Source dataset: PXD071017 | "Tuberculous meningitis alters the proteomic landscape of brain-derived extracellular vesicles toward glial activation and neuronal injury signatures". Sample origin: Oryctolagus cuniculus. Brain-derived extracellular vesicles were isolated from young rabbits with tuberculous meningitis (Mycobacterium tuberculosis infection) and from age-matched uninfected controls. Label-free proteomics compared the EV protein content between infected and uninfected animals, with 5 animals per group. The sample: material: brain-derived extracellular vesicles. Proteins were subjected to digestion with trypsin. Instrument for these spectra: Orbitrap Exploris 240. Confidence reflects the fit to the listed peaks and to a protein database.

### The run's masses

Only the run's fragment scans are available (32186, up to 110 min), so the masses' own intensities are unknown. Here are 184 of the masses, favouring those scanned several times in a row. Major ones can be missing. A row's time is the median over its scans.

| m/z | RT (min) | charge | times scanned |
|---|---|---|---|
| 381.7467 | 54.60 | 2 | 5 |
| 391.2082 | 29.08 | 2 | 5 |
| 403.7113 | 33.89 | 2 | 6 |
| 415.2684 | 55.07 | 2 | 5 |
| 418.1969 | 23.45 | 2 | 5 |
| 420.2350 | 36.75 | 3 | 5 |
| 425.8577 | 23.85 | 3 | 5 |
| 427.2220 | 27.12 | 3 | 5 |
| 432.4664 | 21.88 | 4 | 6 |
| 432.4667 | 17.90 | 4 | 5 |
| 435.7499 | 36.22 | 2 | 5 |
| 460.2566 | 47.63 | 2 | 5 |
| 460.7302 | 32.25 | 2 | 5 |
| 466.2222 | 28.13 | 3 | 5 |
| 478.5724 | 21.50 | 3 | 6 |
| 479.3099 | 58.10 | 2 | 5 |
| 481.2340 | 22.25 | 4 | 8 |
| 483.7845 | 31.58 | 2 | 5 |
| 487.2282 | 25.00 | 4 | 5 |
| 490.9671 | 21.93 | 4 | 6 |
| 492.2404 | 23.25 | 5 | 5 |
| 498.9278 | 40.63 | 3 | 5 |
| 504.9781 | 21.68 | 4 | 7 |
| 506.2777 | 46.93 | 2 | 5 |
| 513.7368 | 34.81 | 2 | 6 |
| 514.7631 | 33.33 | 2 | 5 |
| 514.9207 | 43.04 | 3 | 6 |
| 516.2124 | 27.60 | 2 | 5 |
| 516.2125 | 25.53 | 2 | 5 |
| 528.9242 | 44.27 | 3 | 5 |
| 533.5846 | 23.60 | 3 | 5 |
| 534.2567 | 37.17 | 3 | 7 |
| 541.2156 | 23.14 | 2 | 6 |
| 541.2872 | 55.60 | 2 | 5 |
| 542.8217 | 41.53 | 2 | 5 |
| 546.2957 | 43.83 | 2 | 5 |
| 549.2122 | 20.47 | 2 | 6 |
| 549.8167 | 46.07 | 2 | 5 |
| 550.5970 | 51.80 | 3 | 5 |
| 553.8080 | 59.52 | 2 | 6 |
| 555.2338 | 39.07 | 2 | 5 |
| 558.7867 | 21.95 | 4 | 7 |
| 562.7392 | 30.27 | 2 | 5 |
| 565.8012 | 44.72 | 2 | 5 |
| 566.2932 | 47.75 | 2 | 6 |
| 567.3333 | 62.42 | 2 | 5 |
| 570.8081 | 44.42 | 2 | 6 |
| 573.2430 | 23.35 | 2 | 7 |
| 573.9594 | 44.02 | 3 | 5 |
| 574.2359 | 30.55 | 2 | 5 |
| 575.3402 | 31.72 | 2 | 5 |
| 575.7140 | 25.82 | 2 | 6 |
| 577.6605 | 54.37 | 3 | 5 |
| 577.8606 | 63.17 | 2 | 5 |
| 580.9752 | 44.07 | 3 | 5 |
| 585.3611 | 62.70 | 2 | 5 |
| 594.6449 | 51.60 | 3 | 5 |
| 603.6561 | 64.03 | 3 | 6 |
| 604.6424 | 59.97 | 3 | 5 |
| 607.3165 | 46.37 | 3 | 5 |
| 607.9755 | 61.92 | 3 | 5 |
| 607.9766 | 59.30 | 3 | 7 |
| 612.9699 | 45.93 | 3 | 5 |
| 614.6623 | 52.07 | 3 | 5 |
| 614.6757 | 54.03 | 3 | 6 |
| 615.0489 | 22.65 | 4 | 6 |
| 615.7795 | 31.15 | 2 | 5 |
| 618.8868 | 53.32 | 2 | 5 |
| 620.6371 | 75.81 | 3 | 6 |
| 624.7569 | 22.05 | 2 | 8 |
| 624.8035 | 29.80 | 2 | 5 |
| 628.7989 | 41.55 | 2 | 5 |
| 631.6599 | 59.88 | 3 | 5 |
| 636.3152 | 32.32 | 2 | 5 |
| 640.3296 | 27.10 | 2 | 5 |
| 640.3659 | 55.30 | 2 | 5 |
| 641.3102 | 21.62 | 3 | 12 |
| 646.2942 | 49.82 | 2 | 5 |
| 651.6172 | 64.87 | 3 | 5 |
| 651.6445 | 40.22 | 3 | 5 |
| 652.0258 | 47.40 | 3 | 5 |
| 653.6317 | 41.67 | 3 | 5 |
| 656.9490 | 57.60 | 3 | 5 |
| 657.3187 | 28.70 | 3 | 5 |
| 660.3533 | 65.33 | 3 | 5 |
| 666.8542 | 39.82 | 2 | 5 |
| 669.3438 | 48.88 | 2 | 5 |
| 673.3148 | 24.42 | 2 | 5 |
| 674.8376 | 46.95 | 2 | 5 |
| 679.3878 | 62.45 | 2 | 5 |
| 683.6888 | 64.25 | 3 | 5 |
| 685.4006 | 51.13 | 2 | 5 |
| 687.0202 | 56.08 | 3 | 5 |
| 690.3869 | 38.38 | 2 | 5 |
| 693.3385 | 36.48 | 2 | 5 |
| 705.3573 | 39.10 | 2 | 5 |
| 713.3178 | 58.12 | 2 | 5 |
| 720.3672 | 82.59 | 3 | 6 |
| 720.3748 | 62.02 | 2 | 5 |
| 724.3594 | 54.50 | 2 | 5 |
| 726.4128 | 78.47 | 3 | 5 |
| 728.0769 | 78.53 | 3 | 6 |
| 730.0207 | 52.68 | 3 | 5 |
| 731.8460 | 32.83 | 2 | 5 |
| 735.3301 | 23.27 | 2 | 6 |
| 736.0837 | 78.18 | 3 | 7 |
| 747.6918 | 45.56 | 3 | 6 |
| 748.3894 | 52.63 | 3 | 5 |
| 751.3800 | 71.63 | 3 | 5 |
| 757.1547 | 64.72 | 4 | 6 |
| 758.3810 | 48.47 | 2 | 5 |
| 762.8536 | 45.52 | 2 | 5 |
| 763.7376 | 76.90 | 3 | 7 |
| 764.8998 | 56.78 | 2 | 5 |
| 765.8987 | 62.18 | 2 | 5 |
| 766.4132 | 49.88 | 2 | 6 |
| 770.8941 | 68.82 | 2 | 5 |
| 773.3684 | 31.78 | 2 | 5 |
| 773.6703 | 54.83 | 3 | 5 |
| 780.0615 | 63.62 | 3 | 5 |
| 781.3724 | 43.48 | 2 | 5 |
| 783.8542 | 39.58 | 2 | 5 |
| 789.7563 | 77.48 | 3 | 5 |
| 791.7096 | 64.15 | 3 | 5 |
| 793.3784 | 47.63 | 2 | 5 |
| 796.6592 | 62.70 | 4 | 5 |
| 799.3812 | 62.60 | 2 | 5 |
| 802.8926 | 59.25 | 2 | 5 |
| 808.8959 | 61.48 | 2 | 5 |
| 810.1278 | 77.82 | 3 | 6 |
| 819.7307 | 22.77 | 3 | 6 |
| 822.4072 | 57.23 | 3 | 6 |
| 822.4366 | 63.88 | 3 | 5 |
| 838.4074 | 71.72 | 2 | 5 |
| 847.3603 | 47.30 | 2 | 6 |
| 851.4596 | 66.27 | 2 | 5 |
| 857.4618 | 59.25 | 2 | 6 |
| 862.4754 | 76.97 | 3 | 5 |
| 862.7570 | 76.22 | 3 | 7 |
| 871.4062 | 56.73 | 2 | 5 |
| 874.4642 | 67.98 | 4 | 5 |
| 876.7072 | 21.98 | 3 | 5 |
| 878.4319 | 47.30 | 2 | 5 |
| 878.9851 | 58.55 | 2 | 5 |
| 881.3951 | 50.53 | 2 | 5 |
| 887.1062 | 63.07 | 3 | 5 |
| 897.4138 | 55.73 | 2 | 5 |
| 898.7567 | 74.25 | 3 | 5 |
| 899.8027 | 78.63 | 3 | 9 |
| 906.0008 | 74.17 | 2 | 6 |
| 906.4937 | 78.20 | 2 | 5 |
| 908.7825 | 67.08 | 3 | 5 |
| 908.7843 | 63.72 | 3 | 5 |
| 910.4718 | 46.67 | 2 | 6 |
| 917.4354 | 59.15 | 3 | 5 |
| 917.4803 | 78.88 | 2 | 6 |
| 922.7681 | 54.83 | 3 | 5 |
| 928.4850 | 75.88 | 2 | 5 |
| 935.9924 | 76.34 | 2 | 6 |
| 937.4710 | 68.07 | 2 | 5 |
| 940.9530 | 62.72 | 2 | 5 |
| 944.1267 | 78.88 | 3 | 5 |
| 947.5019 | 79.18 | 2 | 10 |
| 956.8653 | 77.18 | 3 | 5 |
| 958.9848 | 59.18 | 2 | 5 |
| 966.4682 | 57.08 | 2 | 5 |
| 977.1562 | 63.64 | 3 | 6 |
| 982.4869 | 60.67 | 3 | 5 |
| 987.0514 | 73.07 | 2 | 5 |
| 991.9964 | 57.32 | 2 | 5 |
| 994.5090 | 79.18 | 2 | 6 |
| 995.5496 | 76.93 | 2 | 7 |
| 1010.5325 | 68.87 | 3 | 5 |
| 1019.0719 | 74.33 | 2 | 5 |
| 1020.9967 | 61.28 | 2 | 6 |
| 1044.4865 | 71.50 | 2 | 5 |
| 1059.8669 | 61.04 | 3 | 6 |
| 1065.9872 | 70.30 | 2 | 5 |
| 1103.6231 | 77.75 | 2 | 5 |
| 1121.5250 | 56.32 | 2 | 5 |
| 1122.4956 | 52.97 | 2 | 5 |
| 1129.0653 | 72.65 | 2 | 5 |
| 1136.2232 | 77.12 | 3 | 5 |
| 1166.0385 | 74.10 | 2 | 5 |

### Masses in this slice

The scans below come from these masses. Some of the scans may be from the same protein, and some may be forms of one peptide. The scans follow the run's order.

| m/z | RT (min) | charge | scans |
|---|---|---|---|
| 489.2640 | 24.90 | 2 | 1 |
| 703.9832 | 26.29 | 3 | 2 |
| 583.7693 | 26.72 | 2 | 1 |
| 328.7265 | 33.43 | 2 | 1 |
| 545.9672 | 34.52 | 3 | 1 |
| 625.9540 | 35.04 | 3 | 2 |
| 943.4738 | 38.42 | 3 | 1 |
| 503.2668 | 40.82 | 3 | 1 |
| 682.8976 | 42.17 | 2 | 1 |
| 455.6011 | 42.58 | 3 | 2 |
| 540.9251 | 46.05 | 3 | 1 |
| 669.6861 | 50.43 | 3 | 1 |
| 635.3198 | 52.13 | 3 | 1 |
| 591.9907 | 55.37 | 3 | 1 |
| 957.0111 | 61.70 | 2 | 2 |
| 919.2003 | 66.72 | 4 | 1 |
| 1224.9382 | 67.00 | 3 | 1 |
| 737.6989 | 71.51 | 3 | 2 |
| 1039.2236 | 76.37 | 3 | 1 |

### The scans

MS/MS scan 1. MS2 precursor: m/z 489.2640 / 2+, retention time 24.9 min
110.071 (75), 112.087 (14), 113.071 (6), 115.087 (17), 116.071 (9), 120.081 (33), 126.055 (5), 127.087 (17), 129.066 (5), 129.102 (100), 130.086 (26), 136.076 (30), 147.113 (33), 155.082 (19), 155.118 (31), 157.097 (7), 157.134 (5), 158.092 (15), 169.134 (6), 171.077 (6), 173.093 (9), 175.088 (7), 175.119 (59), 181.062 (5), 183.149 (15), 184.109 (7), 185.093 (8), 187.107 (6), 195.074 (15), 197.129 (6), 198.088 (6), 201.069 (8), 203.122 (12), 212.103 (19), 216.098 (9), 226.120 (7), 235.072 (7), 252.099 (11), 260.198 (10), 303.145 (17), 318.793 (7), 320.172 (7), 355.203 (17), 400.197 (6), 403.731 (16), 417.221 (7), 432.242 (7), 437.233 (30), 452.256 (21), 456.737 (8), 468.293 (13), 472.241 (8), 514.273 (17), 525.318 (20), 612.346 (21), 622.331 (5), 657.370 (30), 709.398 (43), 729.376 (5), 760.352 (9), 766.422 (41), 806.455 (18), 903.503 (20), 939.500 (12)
Candidate: NPGPSGPPVR
Est. probability: 99%
From: Syntaxin-12 (PPP1R8, G1T5Q8)
Peak identities: R-NH3 immonium 112.087, y1-NH3 158.092, y1 175.119, a2 184.109, b2-NH3 195.074, b2 212.103, b3-NH3 252.099, y7++ 355.203, y9++ 432.242, y4 468.293, y5 525.318, y6 612.346, y7 709.398, y8 766.422

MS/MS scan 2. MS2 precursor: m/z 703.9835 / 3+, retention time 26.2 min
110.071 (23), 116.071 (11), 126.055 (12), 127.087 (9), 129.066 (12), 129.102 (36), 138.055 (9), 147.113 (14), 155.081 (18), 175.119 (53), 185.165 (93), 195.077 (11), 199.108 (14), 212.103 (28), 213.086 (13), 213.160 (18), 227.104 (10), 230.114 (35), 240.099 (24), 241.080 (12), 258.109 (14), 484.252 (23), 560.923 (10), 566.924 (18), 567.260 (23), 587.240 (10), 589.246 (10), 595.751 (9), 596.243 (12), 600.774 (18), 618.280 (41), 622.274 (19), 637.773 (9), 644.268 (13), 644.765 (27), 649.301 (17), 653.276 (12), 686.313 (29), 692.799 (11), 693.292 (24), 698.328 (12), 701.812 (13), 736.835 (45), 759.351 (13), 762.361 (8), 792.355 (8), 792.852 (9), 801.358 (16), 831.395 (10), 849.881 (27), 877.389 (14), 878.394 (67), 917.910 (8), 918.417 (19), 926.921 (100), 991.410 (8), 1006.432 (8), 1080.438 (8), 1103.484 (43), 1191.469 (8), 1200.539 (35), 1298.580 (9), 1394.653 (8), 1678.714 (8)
Candidate: QEPGPETQSEEEERPPDR
Est. probability: 99%
From: Chloride intracellular channel protein 6 (CLIC6, Q9N2G5)
Peak identities: y1 175.119, a2 230.114, b2-H2O 240.099, b2-NH3 241.080, b2 258.109, y4 484.252, y16+++ 618.280, y11++ 686.313, y12++ 736.835, y13-H2O++ 792.355, y13-H2O++ M+1 792.852, y13++ 801.358, y14++ 849.881, y15++ 878.394, y16-H2O++ 917.910, y16++ 926.921
Probably co-isolated: VIQWC[Carbamidomethyl]THHKDDPPPPEDDENKEK (4+, m/z 704.33): y1 147.113, b2 213.160, y6 762.361, y7 877.389, y8 1006.432, y9 1103.484, y10 1200.539, y12 1394.653

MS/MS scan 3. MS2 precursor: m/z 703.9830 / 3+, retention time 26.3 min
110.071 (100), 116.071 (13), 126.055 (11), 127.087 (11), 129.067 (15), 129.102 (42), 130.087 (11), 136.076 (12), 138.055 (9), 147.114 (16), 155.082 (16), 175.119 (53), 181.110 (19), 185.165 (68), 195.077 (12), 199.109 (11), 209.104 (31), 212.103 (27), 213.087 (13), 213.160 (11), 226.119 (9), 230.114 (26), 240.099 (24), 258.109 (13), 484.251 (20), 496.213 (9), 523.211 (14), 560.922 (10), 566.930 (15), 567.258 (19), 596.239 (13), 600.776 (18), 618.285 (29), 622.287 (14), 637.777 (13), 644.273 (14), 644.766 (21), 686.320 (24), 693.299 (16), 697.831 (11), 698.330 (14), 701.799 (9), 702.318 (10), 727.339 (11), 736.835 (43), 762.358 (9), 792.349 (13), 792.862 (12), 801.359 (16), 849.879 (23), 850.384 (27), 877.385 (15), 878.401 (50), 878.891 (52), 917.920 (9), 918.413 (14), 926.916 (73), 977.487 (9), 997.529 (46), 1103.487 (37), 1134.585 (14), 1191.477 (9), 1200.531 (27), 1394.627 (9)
The same precursor as scan 2 and at about the same time. Recurring here: that scan's y4, y11++, y12++, y13++, y14++, y15++, y16++ and y16+++.
Candidate: QEPGPETQSEEEERPPDR
Est. probability: 99%
From: Chloride intracellular channel protein 6 (CLIC6, Q9N2G5)
Peak identities: y1 175.119, a2 230.114, b2-H2O 240.099, b2 258.109, y4 484.251, y16+++ 618.285, y10++ 622.287, y11++ 686.320, y12++ 736.835, y13-H2O++ 792.349, y13++ 801.359, y14++ 849.879, y14++ M+1 850.384, y15++ 878.401, y16-H2O++ 917.920, y16-NH3++ 918.413, y16++ 926.916

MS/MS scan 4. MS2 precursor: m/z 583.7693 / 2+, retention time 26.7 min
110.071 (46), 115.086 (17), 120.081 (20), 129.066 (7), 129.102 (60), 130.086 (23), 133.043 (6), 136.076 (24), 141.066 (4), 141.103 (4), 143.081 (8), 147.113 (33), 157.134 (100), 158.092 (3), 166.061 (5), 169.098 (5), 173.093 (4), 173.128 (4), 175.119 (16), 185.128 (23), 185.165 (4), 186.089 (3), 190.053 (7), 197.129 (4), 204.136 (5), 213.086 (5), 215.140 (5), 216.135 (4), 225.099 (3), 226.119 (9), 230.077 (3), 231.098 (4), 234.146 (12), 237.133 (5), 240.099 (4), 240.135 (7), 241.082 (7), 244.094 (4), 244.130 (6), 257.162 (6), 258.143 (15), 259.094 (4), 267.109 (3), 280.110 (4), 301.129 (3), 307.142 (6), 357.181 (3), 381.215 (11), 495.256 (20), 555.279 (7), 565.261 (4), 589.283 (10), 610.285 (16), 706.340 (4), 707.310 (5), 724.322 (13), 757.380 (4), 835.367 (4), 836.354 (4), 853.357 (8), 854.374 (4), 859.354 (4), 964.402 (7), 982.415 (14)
Candidate: ALEENN[Deamidated]NFSK
Est. probability: 50%
Next best: AIEENN[Deamidated]NFSK, probability 50%
Leucine and isoleucine cannot be told apart here.
From: Stathmin (STMN1, A0A5F9DDQ8)
Peak identities for the leading candidate: F immonium 120.081, y1-H2O 129.102, y1-NH3 130.086, y1 147.113, a2 157.134, b2 185.128, y2-H2O 216.135, NN[Deamidated] internal 230.077, EE-CO internal 231.098, y2 234.146, EE-H2O internal 241.082, EN internal 244.094, EE internal 259.094, y3 381.215, y4 495.256, y5 610.285, y6-NH3 707.310, y6 724.322, y7-H2O 835.367, y7-NH3 836.354, y7 853.357, y8-H2O 964.402, y8 982.415

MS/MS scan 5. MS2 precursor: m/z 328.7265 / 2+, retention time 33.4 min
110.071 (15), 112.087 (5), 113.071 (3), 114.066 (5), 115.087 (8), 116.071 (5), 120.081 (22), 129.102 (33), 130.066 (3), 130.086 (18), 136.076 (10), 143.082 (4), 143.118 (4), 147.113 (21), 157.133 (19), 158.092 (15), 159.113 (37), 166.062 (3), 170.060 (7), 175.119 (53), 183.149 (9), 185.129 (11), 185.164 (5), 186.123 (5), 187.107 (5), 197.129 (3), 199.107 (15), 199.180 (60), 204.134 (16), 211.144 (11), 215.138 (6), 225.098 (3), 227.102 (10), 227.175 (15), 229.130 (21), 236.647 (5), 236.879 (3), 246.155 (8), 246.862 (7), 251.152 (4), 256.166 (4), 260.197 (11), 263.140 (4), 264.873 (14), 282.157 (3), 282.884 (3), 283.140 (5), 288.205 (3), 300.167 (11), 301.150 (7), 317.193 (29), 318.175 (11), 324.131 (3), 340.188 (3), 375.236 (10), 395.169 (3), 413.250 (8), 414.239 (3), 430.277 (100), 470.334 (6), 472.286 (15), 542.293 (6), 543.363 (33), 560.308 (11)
Candidate: no confident match

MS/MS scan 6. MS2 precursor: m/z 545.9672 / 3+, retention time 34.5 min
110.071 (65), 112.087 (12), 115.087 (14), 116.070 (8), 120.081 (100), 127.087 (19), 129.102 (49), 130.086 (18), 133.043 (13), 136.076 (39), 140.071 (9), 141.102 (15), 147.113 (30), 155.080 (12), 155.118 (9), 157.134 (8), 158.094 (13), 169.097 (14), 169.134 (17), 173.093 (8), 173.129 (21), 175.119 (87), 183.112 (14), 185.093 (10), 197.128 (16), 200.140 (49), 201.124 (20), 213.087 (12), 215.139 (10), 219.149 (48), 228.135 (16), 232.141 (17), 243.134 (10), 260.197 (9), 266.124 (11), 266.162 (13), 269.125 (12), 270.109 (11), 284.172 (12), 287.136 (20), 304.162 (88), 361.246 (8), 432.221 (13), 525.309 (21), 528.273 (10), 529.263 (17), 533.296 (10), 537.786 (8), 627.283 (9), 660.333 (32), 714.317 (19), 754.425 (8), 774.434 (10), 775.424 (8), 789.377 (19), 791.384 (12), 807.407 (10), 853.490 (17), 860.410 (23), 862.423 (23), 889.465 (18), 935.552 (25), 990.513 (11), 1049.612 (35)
Candidate: FVGDPAPVVNDIHKK
Est. probability: 85%
From: Dystroglycan 1 (DAG1, Q28685)
Peak identities: H immonium 110.071, F immonium 120.081, y1-H2O 129.102, y1-NH3 130.086, y1 147.113, a2 219.149, GDP internal 270.109, b3 304.162, y9++ 525.309, y6 754.425, y7 853.490, y9 1049.612

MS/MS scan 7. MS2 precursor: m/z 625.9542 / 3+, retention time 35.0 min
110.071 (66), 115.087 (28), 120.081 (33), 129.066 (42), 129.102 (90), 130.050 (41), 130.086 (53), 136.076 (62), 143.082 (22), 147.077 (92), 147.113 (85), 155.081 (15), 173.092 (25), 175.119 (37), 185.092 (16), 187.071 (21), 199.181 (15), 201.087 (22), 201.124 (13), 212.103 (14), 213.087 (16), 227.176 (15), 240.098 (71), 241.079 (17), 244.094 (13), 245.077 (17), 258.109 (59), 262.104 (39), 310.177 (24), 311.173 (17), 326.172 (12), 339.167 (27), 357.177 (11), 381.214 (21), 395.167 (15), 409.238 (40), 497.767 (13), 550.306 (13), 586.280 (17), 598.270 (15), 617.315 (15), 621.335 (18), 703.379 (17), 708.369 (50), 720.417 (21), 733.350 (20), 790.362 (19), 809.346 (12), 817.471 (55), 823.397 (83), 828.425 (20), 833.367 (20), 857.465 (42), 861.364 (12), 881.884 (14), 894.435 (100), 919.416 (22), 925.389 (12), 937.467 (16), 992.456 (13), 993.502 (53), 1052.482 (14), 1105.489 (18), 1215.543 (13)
Candidate: IPSDTFYDKEDTTTDK
Est. probability: 90%
From: Dystroglycan 1 (DAG1, Q28685)
Peak identities: F immonium 120.081, y1-H2O 129.102, y1-NH3 130.086, Y immonium 136.076, y1 147.113, y3-H2O++ 173.092, y7 809.346, y14++ 833.367, y15++ 881.884, y9 1052.482, y10 1215.543

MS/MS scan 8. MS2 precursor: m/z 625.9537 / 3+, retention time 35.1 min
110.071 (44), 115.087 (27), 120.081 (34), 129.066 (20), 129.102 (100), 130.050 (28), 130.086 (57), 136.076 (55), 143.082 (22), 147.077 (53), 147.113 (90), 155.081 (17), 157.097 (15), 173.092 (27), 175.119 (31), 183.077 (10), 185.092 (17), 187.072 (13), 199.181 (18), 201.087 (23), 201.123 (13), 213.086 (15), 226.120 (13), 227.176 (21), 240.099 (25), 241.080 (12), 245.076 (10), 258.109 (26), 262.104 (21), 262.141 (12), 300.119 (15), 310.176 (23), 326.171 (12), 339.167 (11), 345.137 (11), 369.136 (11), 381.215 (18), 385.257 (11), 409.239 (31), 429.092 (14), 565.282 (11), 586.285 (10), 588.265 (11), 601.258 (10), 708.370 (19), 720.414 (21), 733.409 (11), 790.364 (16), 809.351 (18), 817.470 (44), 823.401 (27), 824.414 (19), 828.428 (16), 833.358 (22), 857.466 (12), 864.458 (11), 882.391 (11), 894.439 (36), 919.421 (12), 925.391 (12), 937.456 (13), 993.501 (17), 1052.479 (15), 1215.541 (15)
The same precursor as scan 7 and at about the same time. Recurring here: scan 7's y1, y7, y9, y10 and y14++.
Candidate: IPSDTFYDKEDTTTDK
Est. probability: 99%
From: Dystroglycan 1 (DAG1, Q28685)
Peak identities: F immonium 120.081, y1-H2O 129.102, y1-NH3 130.086, Y immonium 136.076, y1 147.113, y3-H2O++ 173.092, y2 262.141, PSD internal 300.119, y5 565.282, y15+++ 588.265, y7 809.351, y14++ 833.358, y8-H2O 919.421, y8 937.456, y9 1052.479, y10 1215.541

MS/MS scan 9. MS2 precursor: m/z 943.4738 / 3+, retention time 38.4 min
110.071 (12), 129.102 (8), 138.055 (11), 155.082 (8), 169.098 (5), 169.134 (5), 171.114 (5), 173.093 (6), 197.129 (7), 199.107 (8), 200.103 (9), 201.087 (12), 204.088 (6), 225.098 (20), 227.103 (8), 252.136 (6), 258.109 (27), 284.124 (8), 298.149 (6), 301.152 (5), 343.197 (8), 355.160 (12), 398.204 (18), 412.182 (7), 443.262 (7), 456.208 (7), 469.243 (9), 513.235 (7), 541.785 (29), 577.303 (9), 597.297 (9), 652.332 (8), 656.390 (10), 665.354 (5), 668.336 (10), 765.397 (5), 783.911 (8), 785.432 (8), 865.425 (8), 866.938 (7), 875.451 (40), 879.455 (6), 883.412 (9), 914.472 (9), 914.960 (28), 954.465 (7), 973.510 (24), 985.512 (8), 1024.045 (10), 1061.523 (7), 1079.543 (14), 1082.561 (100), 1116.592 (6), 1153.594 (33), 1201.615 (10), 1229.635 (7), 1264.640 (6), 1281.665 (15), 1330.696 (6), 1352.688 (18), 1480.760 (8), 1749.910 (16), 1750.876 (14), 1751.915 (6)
Candidate: AEGLGPEQTPVPTAQAQAPAEEGRPAAGK
Est. probability: 99%
From: Microtubule associated protein 6 (G1SJF5)
Peak identities: y1-H2O 129.102, GP internal 155.082, AP internal 169.098, PV-CO internal 169.134, GL internal 171.114, a2 173.093, PV internal 197.129, TP internal 199.107, AQ internal 200.103, b2 201.087, PE internal 227.103, b3 258.109, GPE internal 284.124, TAQ internal 301.152, PEQ internal 355.160, PTAQ internal 398.204, GPEQ internal 412.182, y5 443.262, PEQT internal 456.208, PTAQA internal 469.243, y11++ 541.785, y12++ 577.303, PTAQAQ internal 597.297, PEQTPV internal 652.332, y7 656.390, y14-NH3++ 668.336, y8 785.432, y18-NH3++ 866.938, y18++ 875.451, b9 883.412, y9 914.472, y20++ 973.510, y10 985.512, y21++ 1024.045, b11-H2O 1061.523, b11 1079.543, y11 1082.561, y12 1153.594, y25++ 1229.635, y13-NH3 1264.640, y13 1281.665, y14 1352.688, y15 1480.760, y18 1749.910

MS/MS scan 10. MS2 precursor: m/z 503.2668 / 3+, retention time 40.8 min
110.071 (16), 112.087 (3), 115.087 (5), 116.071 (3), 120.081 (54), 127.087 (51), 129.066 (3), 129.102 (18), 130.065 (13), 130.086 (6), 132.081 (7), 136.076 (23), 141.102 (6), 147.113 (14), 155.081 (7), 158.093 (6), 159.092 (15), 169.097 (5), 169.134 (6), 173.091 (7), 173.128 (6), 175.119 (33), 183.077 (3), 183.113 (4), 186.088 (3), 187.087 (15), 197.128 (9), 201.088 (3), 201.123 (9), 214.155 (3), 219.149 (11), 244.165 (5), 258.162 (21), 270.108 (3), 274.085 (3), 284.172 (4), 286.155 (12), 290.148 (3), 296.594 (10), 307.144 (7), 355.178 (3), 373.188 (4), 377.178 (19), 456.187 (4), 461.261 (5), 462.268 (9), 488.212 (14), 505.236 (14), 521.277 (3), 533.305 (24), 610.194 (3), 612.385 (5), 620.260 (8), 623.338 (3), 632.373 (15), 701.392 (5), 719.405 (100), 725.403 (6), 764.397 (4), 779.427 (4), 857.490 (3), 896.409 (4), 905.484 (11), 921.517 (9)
Against scan 6, the neutral mass is about 128.10 Da lighter. The peaks in common include that scan's y1. Moved by the same mass, divided by the ion's charge: that scan's y9 to 921.517 (y8 here), y9++ to 461.261 (y8++ here).
Candidate: FVGDPAPVVNDIHK
Est. probability: 90%
From: Dystroglycan 1 (DAG1, Q28685)
Peak identities: H immonium 110.071, F immonium 120.081, y1-H2O 129.102, y1-NH3 130.086, y1 147.113, a2 219.149, y2 284.172, b3-H2O 286.155, y8++ 461.261, y8 921.517
Probably co-isolated: VWSVASTVR (2+, m/z 502.78): y1 175.119, b3 373.188, y4 462.268, y5 533.305, y6 632.373, y7 719.405, y8 905.484

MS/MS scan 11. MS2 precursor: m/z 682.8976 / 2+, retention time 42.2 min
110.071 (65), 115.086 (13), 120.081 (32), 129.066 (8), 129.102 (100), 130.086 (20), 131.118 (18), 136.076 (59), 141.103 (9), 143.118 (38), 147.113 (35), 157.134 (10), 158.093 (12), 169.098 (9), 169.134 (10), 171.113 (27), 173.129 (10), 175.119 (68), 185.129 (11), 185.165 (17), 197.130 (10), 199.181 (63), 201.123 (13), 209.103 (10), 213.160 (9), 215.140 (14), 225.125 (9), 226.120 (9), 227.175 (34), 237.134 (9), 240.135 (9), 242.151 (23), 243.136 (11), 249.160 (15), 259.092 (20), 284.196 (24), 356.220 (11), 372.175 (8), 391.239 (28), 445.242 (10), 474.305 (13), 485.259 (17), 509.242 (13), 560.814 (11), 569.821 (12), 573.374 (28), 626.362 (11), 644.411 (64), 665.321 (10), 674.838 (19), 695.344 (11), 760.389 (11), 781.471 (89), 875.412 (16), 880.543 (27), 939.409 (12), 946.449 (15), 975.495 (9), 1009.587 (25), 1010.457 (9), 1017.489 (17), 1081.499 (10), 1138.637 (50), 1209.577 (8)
Candidate: LIEEVHAVVTVR
Est. probability: 99%
From: AP complex mu/sigma subunit domain-containing protein (A0A5F9D1T0)
Peak identities: H immonium 110.071, AV-CO internal 143.118, y1-NH3 158.093, AV internal 171.113, VT-CO internal 173.129, y1 175.119, a2 199.181, VT internal 201.123, HA internal 209.103, IE-CO internal 215.140, IE-H2O internal 225.125, b2 227.175, VH internal 237.134, IE internal 243.136, EE internal 259.092, b3 356.220, y7++ 391.239, y4 474.305, b4 485.259, y10-H2O++ 560.814, y10++ 569.821, y5 573.374, y11++ 626.362, y6 644.411, y7 781.471, y8 880.543, y9 1009.587, y10 1138.637

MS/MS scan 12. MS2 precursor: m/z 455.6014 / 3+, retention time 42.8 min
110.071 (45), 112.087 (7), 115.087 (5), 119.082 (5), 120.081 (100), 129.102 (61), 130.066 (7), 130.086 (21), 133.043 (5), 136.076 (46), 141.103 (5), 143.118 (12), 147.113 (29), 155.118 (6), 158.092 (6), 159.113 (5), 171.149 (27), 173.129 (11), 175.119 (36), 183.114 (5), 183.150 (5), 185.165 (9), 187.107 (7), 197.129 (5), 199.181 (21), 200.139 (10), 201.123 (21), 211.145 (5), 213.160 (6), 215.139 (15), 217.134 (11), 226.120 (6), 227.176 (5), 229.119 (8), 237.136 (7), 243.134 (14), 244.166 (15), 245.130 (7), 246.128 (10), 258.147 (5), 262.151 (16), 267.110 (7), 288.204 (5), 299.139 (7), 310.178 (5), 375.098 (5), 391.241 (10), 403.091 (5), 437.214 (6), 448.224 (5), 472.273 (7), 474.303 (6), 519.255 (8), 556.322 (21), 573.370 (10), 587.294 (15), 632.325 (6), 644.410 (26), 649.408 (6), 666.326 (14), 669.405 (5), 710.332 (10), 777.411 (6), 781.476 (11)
The same neutral mass as scan 11, at another charge. Recurring here: that scan's b2, y1, y4, y5, y6, y7 and y7++.
Candidate: LIEEVHAVVTVR
Est. probability: 99%
From: AP complex mu/sigma subunit domain-containing protein (A0A5F9D1T0)
Peak identities: H immonium 110.071, R-NH3 immonium 112.087, y1-NH3 158.092, y1 175.119, a2 199.181, b2 227.176, y7++ 391.241, EVHA internal 437.214, y4 474.303, y5 573.370, y6 644.410, y7 781.476

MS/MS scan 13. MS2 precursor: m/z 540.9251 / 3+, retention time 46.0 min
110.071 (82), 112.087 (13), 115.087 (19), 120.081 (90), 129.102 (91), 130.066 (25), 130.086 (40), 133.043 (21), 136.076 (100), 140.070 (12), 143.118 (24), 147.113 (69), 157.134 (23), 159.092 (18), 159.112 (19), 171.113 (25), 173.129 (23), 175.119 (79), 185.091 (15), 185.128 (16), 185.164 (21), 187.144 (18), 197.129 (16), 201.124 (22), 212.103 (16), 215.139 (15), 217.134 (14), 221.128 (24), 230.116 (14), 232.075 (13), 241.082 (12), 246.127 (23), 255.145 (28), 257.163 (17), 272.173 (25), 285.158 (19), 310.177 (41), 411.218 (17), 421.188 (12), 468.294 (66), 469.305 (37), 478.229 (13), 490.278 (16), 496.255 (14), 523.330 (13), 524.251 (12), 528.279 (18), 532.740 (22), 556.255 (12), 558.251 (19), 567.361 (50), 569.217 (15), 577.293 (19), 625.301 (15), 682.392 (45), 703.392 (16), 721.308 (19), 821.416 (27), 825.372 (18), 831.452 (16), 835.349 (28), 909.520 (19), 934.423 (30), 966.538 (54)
Candidate: QTLAC[Carbamidomethyl]IVNYHMDR
Est. probability: 99%
From: Nectin-1 (NECTIN1, G1SZB3)
Peak identities: H immonium 110.071, R-NH3 immonium 112.087, C(cam) immonium 133.043, Y immonium 136.076, y1 175.119, b2-H2O 212.103, b2 230.116, y3 421.188, y8++ 524.251, b5-H2O 556.255, y4 558.251, y5 721.308, y6 835.349, y7 934.423
Probably co-isolated: IGGGIDVPVPR (2+, m/z 540.32): b2 171.113, y2 272.173, b4 285.158, y4 468.294, y5 567.361, y6 682.392, y9 909.520, y10 966.538

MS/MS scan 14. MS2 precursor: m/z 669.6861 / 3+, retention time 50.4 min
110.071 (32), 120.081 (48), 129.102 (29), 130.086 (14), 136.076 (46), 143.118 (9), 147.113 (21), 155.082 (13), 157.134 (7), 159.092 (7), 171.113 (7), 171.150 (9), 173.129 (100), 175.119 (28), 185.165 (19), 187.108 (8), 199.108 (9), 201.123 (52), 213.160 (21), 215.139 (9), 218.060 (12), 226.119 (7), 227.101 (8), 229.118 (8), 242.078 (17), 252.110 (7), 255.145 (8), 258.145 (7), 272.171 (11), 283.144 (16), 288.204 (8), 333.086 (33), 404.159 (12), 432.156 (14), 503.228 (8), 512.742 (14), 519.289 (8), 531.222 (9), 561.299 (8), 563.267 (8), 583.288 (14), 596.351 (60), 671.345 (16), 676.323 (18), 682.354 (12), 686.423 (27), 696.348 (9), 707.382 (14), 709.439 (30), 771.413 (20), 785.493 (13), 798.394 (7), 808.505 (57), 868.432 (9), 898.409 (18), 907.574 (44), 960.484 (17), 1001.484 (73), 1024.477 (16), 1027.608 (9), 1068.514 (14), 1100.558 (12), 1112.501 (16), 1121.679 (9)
Candidate: TVVSGLVNHVPLDQMQNR
Est. probability: 90%
From: Aminoacyl tRNA synthetase complex interacting multifunctional protein 1 (AIMP1, G1U1M3)
Peak identities: H immonium 110.071, a2 173.129, y1 175.119, b2 201.123, SGL internal 258.145, y5 676.323, y8 1001.484, y9 1100.558

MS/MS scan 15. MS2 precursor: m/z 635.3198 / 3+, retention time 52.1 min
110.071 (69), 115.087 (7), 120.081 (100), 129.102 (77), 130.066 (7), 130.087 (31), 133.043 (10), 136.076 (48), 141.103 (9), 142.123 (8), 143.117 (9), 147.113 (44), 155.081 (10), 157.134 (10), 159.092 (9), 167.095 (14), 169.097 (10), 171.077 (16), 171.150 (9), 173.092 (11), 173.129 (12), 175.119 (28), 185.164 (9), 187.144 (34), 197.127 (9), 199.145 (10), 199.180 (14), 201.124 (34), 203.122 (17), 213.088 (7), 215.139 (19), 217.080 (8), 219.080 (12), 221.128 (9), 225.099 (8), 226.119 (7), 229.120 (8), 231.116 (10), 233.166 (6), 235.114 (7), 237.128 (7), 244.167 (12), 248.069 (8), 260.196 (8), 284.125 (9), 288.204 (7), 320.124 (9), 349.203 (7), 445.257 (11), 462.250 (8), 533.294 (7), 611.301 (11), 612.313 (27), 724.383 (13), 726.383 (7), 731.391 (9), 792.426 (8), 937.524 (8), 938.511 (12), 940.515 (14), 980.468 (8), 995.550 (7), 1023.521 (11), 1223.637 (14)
Candidate: ITFDGFPGEPDKELNPK
Est. probability: 90%
From: Aminoacyl tRNA synthetase complex interacting multifunctional protein 1 (AIMP1, G1U1M3)
Peak identities: F immonium 120.081, y1-H2O 129.102, y1-NH3 130.087, y1 147.113, a2 187.144, b2-H2O 197.127, b2 215.139, y2 244.167, PGE internal 284.125, FDG internal 320.124, y8-NH3++ 462.250, y11++ 612.313, y8 940.515, y11 1223.637

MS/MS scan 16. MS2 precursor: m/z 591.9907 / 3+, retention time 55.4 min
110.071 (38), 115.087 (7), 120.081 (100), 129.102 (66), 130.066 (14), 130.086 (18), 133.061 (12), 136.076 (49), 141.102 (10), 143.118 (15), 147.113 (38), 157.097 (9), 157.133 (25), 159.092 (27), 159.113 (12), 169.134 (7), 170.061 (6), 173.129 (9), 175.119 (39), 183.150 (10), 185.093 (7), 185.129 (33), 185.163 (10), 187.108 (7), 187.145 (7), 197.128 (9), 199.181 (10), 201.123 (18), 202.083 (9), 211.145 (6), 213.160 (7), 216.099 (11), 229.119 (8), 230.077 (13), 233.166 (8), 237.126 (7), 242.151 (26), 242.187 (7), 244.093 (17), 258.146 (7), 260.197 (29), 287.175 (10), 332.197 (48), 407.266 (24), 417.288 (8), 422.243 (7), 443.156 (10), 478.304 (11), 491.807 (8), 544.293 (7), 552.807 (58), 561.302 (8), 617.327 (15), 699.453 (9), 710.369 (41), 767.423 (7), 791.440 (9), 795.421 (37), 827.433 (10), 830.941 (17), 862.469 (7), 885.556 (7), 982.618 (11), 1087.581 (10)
Candidate: LAGLWEPQAPRPWPR
Est. probability: 99%
From: Polyamine oxidase (PAOX, G1SDD7)
Peak identities: a2 157.133, W immonium 159.092, y1 175.119, b2 185.129, b3 242.151, y9-NH3++ 544.293, y9++ 552.807, y10++ 617.327, y11++ 710.369, y6-NH3 791.440, y13++ 795.421, y14++ 830.941, y7-NH3 862.469, y9-NH3 1087.581

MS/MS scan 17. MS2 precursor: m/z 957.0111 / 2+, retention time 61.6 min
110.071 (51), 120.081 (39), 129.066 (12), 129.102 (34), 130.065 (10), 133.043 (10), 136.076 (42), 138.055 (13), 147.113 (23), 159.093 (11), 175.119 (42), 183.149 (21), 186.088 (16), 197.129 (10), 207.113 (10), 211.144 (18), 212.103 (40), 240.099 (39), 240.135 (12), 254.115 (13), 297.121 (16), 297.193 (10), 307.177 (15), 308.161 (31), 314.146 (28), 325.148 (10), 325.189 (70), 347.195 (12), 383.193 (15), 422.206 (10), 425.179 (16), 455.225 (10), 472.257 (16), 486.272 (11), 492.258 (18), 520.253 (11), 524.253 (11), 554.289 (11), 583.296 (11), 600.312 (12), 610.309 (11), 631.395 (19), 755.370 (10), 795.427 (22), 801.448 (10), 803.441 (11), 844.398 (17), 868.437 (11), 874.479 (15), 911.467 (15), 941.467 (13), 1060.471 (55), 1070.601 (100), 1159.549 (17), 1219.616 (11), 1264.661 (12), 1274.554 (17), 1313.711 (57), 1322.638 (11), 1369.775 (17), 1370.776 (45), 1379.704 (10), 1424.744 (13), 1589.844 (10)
Candidate: NPLFQPSQSLNQLVAEK
Est. probability: 90%
From: Hydroxyacyl-coenzyme A dehydrogenase, mitochondrial (HADH, A0A5F9CYQ8)
Peak identities: F immonium 120.081, y1-H2O 129.102, y1 147.113, b2 212.103, a3 297.193, b3-H2O 307.177, b3-NH3 308.161, b3 325.189, y3 347.195, b4-NH3 455.225, b4 472.257, PLFQ internal 486.272, b5-NH3 583.296, b5 600.312, y7 801.448, y12 1313.711, y13-NH3 1424.744

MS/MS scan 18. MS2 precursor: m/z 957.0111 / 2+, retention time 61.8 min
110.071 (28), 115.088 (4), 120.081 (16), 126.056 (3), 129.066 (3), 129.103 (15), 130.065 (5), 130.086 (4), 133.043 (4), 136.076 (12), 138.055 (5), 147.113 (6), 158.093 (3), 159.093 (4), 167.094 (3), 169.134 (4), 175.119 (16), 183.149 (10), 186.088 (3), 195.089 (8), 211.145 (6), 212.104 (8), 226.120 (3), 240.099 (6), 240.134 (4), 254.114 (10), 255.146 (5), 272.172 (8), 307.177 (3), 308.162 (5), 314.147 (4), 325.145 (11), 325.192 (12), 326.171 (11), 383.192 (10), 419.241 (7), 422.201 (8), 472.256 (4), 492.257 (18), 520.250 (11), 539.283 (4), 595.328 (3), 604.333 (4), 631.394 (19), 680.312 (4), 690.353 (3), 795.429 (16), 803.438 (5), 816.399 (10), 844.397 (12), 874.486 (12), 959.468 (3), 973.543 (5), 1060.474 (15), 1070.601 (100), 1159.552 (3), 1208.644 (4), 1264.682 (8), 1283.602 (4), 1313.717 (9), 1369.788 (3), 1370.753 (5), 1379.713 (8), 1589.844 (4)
Same precursor as scan 17 and at about the same time. Recurring here: scan 17's b2, b3, b4, y1 and y12.
Candidate: NPLFQPSQSLNQLVAEK
Est. probability: 90%
From: Hydroxyacyl-coenzyme A dehydrogenase, mitochondrial (HADH, A0A5F9CYQ8)
Peak identities: F immonium 120.081, y1-H2O 129.103, y1-NH3 130.086, y1 147.113, b2 212.104, b3-H2O 307.177, b3-NH3 308.162, b3 325.192, b4 472.256, y12 1313.717

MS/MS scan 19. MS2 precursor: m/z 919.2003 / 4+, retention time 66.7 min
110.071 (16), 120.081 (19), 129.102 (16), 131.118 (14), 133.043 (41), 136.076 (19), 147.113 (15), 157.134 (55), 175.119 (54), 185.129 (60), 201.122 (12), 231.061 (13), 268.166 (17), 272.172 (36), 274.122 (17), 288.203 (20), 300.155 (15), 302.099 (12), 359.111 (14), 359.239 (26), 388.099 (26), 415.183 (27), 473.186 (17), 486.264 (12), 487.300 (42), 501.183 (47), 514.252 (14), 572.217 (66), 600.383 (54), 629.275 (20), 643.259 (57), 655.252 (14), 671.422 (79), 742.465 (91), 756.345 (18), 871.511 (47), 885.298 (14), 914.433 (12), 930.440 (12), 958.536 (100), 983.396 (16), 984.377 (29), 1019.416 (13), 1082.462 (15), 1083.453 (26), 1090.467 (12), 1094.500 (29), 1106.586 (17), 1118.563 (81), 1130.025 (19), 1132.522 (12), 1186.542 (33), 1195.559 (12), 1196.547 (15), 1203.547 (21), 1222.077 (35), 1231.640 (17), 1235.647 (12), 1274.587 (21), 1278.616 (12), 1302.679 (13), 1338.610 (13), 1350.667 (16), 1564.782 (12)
Candidate: LADDVDLEQVAN[Deamidated]ETHGHVGADLAALC[Carbamidomethyl]SEAALQAIR
Est. probability: 70%
Next best: LADDVDLEQ[Deamidated]VANETHGHVGADLAALC[Carbamidomethyl]SEAALQAIR, probability 5%
Localization is not certain.
From: Transitional endoplasmic reticulum ATPase (VCP, G1SR03), if the peptide is right
Peak identities for the leading candidate: H immonium 110.071, C(cam) immonium 133.043, a2 157.134, y1 175.119, b2 185.129, DD internal 231.061, LC[Carbamidomethyl] internal 274.122, y2 288.203, b3 300.155, ADD internal 302.099, y3 359.239, b4 415.183, y4 487.300, b5 514.252, y5 600.383, b6 629.275, y6 671.422, y7 742.465, y8 871.511, y9 958.536, b21++ 1094.500, y10 1118.563, b23++ 1186.542, b24++ 1222.077, y11 1231.640, b25++ 1278.616, y12 1302.679

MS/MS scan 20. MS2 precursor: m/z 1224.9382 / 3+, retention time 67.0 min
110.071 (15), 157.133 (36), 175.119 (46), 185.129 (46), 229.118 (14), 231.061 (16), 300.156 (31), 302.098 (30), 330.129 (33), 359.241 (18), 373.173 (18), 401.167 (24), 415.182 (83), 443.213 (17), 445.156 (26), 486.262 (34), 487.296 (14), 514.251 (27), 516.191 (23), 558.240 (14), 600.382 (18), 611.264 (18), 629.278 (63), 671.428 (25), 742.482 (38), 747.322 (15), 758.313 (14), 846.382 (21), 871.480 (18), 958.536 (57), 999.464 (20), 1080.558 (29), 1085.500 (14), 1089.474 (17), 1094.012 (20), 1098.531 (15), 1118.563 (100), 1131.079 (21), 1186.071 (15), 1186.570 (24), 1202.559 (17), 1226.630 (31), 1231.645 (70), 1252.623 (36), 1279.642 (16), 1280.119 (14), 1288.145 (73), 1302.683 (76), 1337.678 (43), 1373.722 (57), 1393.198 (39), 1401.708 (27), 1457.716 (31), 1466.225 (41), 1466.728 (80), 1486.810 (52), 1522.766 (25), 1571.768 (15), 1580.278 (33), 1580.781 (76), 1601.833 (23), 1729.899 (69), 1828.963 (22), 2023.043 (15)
Candidate: LADDVDLEQVANETHGHVGADLAALC[Carbamidomethyl]SEAALQAIR
Est. probability: 99%
From: Transitional endoplasmic reticulum ATPase (VCP, G1SR03)
Peak identities: H immonium 110.071, a2 157.133, y1 175.119, b2 185.129, DL internal 229.118, DD internal 231.061, b3 300.156, ADD internal 302.098, DDV internal 330.129, y3 359.241, ADDV internal 401.167, b4 415.182, DVDL internal 443.213, DDVD internal 445.156, y4 487.296, b5 514.251, y5 600.382, b6-H2O 611.264, b6 629.278, y9 958.536, b9 999.464, y21++ 1080.558, b21++ 1094.012, b10 1098.531, y10 1118.563, y22++ 1131.079, b23++ 1186.071, b23++ M+1 1186.570, y11 1231.645, y24++ 1252.623, y25++ 1288.145, y12 1302.683, y26++ 1337.678, y13 1373.722, y27-NH3++ 1393.198, y27++ 1401.708, y28-NH3++ 1457.716, y28++ 1466.225, y28++ M+1 1466.728, y14 1486.810, y29++ 1522.766, y30-NH3++ 1571.768, y30++ 1580.278, y30++ M+1 1580.781, y15 1601.833, y17 1729.899, y18 1828.963, y20 2023.043

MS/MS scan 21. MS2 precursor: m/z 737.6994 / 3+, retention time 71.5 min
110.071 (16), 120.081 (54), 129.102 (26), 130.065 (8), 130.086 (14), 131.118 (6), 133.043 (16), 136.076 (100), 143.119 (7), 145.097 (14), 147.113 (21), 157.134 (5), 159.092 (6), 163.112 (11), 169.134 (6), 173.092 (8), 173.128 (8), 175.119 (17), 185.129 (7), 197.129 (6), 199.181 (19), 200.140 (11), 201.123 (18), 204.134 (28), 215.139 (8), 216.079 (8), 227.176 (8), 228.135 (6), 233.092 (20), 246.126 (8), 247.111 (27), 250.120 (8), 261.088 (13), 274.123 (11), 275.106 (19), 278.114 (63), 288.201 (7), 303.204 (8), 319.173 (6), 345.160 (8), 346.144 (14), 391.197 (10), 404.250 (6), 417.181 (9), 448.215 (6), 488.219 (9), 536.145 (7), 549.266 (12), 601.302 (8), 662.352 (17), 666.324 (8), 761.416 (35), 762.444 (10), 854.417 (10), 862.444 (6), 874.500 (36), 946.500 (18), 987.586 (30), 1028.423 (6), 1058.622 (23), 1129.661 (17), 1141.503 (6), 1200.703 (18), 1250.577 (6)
Candidate: YNIIC[Carbamidomethyl]MEDLIHEIYTVGK
Est. probability: 90%
From: Large ribosomal subunit protein uL30 (A0AAG1W3S3)
Peak identities: H immonium 110.071, y1-H2O 129.102, y1-NH3 130.086, C(cam) immonium 133.043, Y immonium 136.076, y1 147.113, y2 204.134, a2 250.120, b2-NH3 261.088, b2 278.114, y3 303.204, b3 391.197, y4 404.250, C[Carbamidomethyl]MED internal 536.145, y8 946.500

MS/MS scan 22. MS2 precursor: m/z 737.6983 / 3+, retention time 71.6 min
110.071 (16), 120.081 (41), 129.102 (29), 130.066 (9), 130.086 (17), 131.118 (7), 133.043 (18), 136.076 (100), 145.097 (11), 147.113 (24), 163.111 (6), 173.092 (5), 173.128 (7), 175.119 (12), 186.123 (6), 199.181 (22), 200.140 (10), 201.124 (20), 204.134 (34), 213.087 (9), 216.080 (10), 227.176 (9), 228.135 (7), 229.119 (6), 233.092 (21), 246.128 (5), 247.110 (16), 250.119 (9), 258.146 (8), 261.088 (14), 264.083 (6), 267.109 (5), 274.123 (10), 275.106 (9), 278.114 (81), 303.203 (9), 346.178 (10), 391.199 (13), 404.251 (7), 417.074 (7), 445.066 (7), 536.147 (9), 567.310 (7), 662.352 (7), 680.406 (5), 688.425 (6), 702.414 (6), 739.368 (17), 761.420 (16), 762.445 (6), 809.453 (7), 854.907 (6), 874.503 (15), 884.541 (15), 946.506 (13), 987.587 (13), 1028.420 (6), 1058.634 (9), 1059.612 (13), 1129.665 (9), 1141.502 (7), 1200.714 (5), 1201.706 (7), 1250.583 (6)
Same precursor as scan 21 and at about the same time. The peaks in common include scan 21's b2, b3, y1, y2, y3, y4 and y8.
Candidate: YNIIC[Carbamidomethyl]MEDLIHEIYTVGK
Est. probability: 99%
From: Large ribosomal subunit protein uL30 (A0AAG1W3S3)
Peak identities: H immonium 110.071, y1-H2O 129.102, y1-NH3 130.086, C(cam) immonium 133.043, Y immonium 136.076, y1 147.113, TV-CO internal 173.128, y2-H2O 186.123, II-CO internal 199.181, NI-CO internal 200.140, TV internal 201.124, y2 204.134, II internal 227.176, NI internal 228.135, DL internal 229.119, IC[Carbamidomethyl]-CO internal 246.128, a2 250.119, TVG internal 258.146, b2-NH3 261.088, HE internal 267.109, IC[Carbamidomethyl] internal 274.123, b2 278.114, y3 303.203, b3 391.199, y4 404.251, C[Carbamidomethyl]MED internal 536.147, y5 567.310, y6 680.406, y8 946.506

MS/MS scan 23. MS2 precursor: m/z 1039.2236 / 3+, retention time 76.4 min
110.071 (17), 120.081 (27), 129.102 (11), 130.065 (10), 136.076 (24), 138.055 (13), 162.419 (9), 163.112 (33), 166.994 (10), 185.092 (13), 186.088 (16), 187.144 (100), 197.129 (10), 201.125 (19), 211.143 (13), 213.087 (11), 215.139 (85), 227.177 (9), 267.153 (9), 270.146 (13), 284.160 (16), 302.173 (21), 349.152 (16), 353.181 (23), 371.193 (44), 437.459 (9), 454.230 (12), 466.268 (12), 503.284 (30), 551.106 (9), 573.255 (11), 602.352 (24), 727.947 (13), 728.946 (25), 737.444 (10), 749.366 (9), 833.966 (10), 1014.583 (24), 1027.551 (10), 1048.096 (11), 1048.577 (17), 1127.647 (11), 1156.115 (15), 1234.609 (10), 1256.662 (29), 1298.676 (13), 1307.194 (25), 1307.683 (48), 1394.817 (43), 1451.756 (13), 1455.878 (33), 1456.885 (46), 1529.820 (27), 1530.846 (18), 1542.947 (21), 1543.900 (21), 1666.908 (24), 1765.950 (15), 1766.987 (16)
Candidate: TLSSITTTTDAASVVHSTDLVVEAIVENLK picked at isotope +1
Est. probability: 90%
From: Hydroxyacyl-coenzyme A dehydrogenase, mitochondrial (HADH, A0A5F9CYQ8)
Peak identities: H immonium 110.071, y1-H2O 129.102, a2 187.144, b2-H2O 197.129, LS internal 201.125, b2 215.139, b3-H2O 284.160, b3 302.173, b4-H2O 371.193, y4 503.284, y5 602.352, y15++ 833.966, y9 1014.583, y24++ 1256.662, y25-NH3++ 1298.676, y25++ 1307.194, y15 1666.908, y16 1765.950

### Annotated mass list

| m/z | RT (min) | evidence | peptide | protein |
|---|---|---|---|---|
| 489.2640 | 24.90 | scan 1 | NPGPSGPPVR | PPP1R8 |
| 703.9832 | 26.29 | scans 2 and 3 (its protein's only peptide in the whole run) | QEPGPETQSEEEERPPDR | CLIC6 (rests on one peptide) |
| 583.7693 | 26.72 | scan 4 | ALEENN[Deamidated]NFSK (I or L uncertain) | STMN1 |
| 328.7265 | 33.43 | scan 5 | not assigned | - |
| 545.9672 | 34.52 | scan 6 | FVGDPAPVVNDIHKK | DAG1 |
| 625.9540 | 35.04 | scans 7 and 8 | IPSDTFYDKEDTTTDK | DAG1 |
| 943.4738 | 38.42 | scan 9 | AEGLGPEQTPVPTAQAQAPAEEGRPAAGK | Microtubule associated protein 6 (G1SJF5) |
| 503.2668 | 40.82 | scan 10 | FVGDPAPVVNDIHK | DAG1 |
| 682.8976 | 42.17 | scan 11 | LIEEVHAVVTVR | AP complex mu/sigma subunit domain-containing protein (A0A5F9D1T0) |
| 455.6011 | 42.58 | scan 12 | LIEEVHAVVTVR | AP complex mu/sigma subunit domain-containing protein (A0A5F9D1T0) |
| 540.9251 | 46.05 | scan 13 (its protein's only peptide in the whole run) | QTLAC[Carbamidomethyl]IVNYHMDR | NECTIN1 (rests on one peptide) |
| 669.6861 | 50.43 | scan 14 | TVVSGLVNHVPLDQMQNR | AIMP1 |
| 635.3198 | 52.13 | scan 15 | ITFDGFPGEPDKELNPK | AIMP1 |
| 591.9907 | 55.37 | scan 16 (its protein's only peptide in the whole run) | LAGLWEPQAPRPWPR | PAOX (rests on one peptide) |
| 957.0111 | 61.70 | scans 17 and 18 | NPLFQPSQSLNQLVAEK | HADH |
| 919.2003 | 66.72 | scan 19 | LADDVDLEQVAN[Deamidated]ETHGHVGADLAALC[Carbamidomethyl]SEAALQAIR (uncertain) | VCP, if the peptide is right |
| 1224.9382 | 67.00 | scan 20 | LADDVDLEQVANETHGHVGADLAALC[Carbamidomethyl]SEAALQAIR | VCP |
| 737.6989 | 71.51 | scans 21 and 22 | YNIIC[Carbamidomethyl]MEDLIHEIYTVGK | Large ribosomal subunit protein uL30 (A0AAG1W3S3) |
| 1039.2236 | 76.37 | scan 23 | TLSSITTTTDAASVVHSTDLVVEAIVENLK picked at isotope +1 | HADH |

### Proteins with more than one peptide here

- Scans 6, 7, 8 and 10: 3 peptides of Dystroglycan 1 (DAG1, Q28685). These scans cover residues 518-533 and 612-626 of its 895 residues.
- Scans 14 and 15: 2 peptides of Aminoacyl tRNA synthetase complex interacting multifunctional protein 1 (AIMP1, G1U1M3). These scans cover residues 210-227 and 273-289 of its 334 residues.
- Scans 17, 18 and 23: 2 peptides of Hydroxyacyl-coenzyme A dehydrogenase, mitochondrial (HADH, A0A5F9CYQ8). These scans cover residues 192-221 and 380-396 of its 410 residues.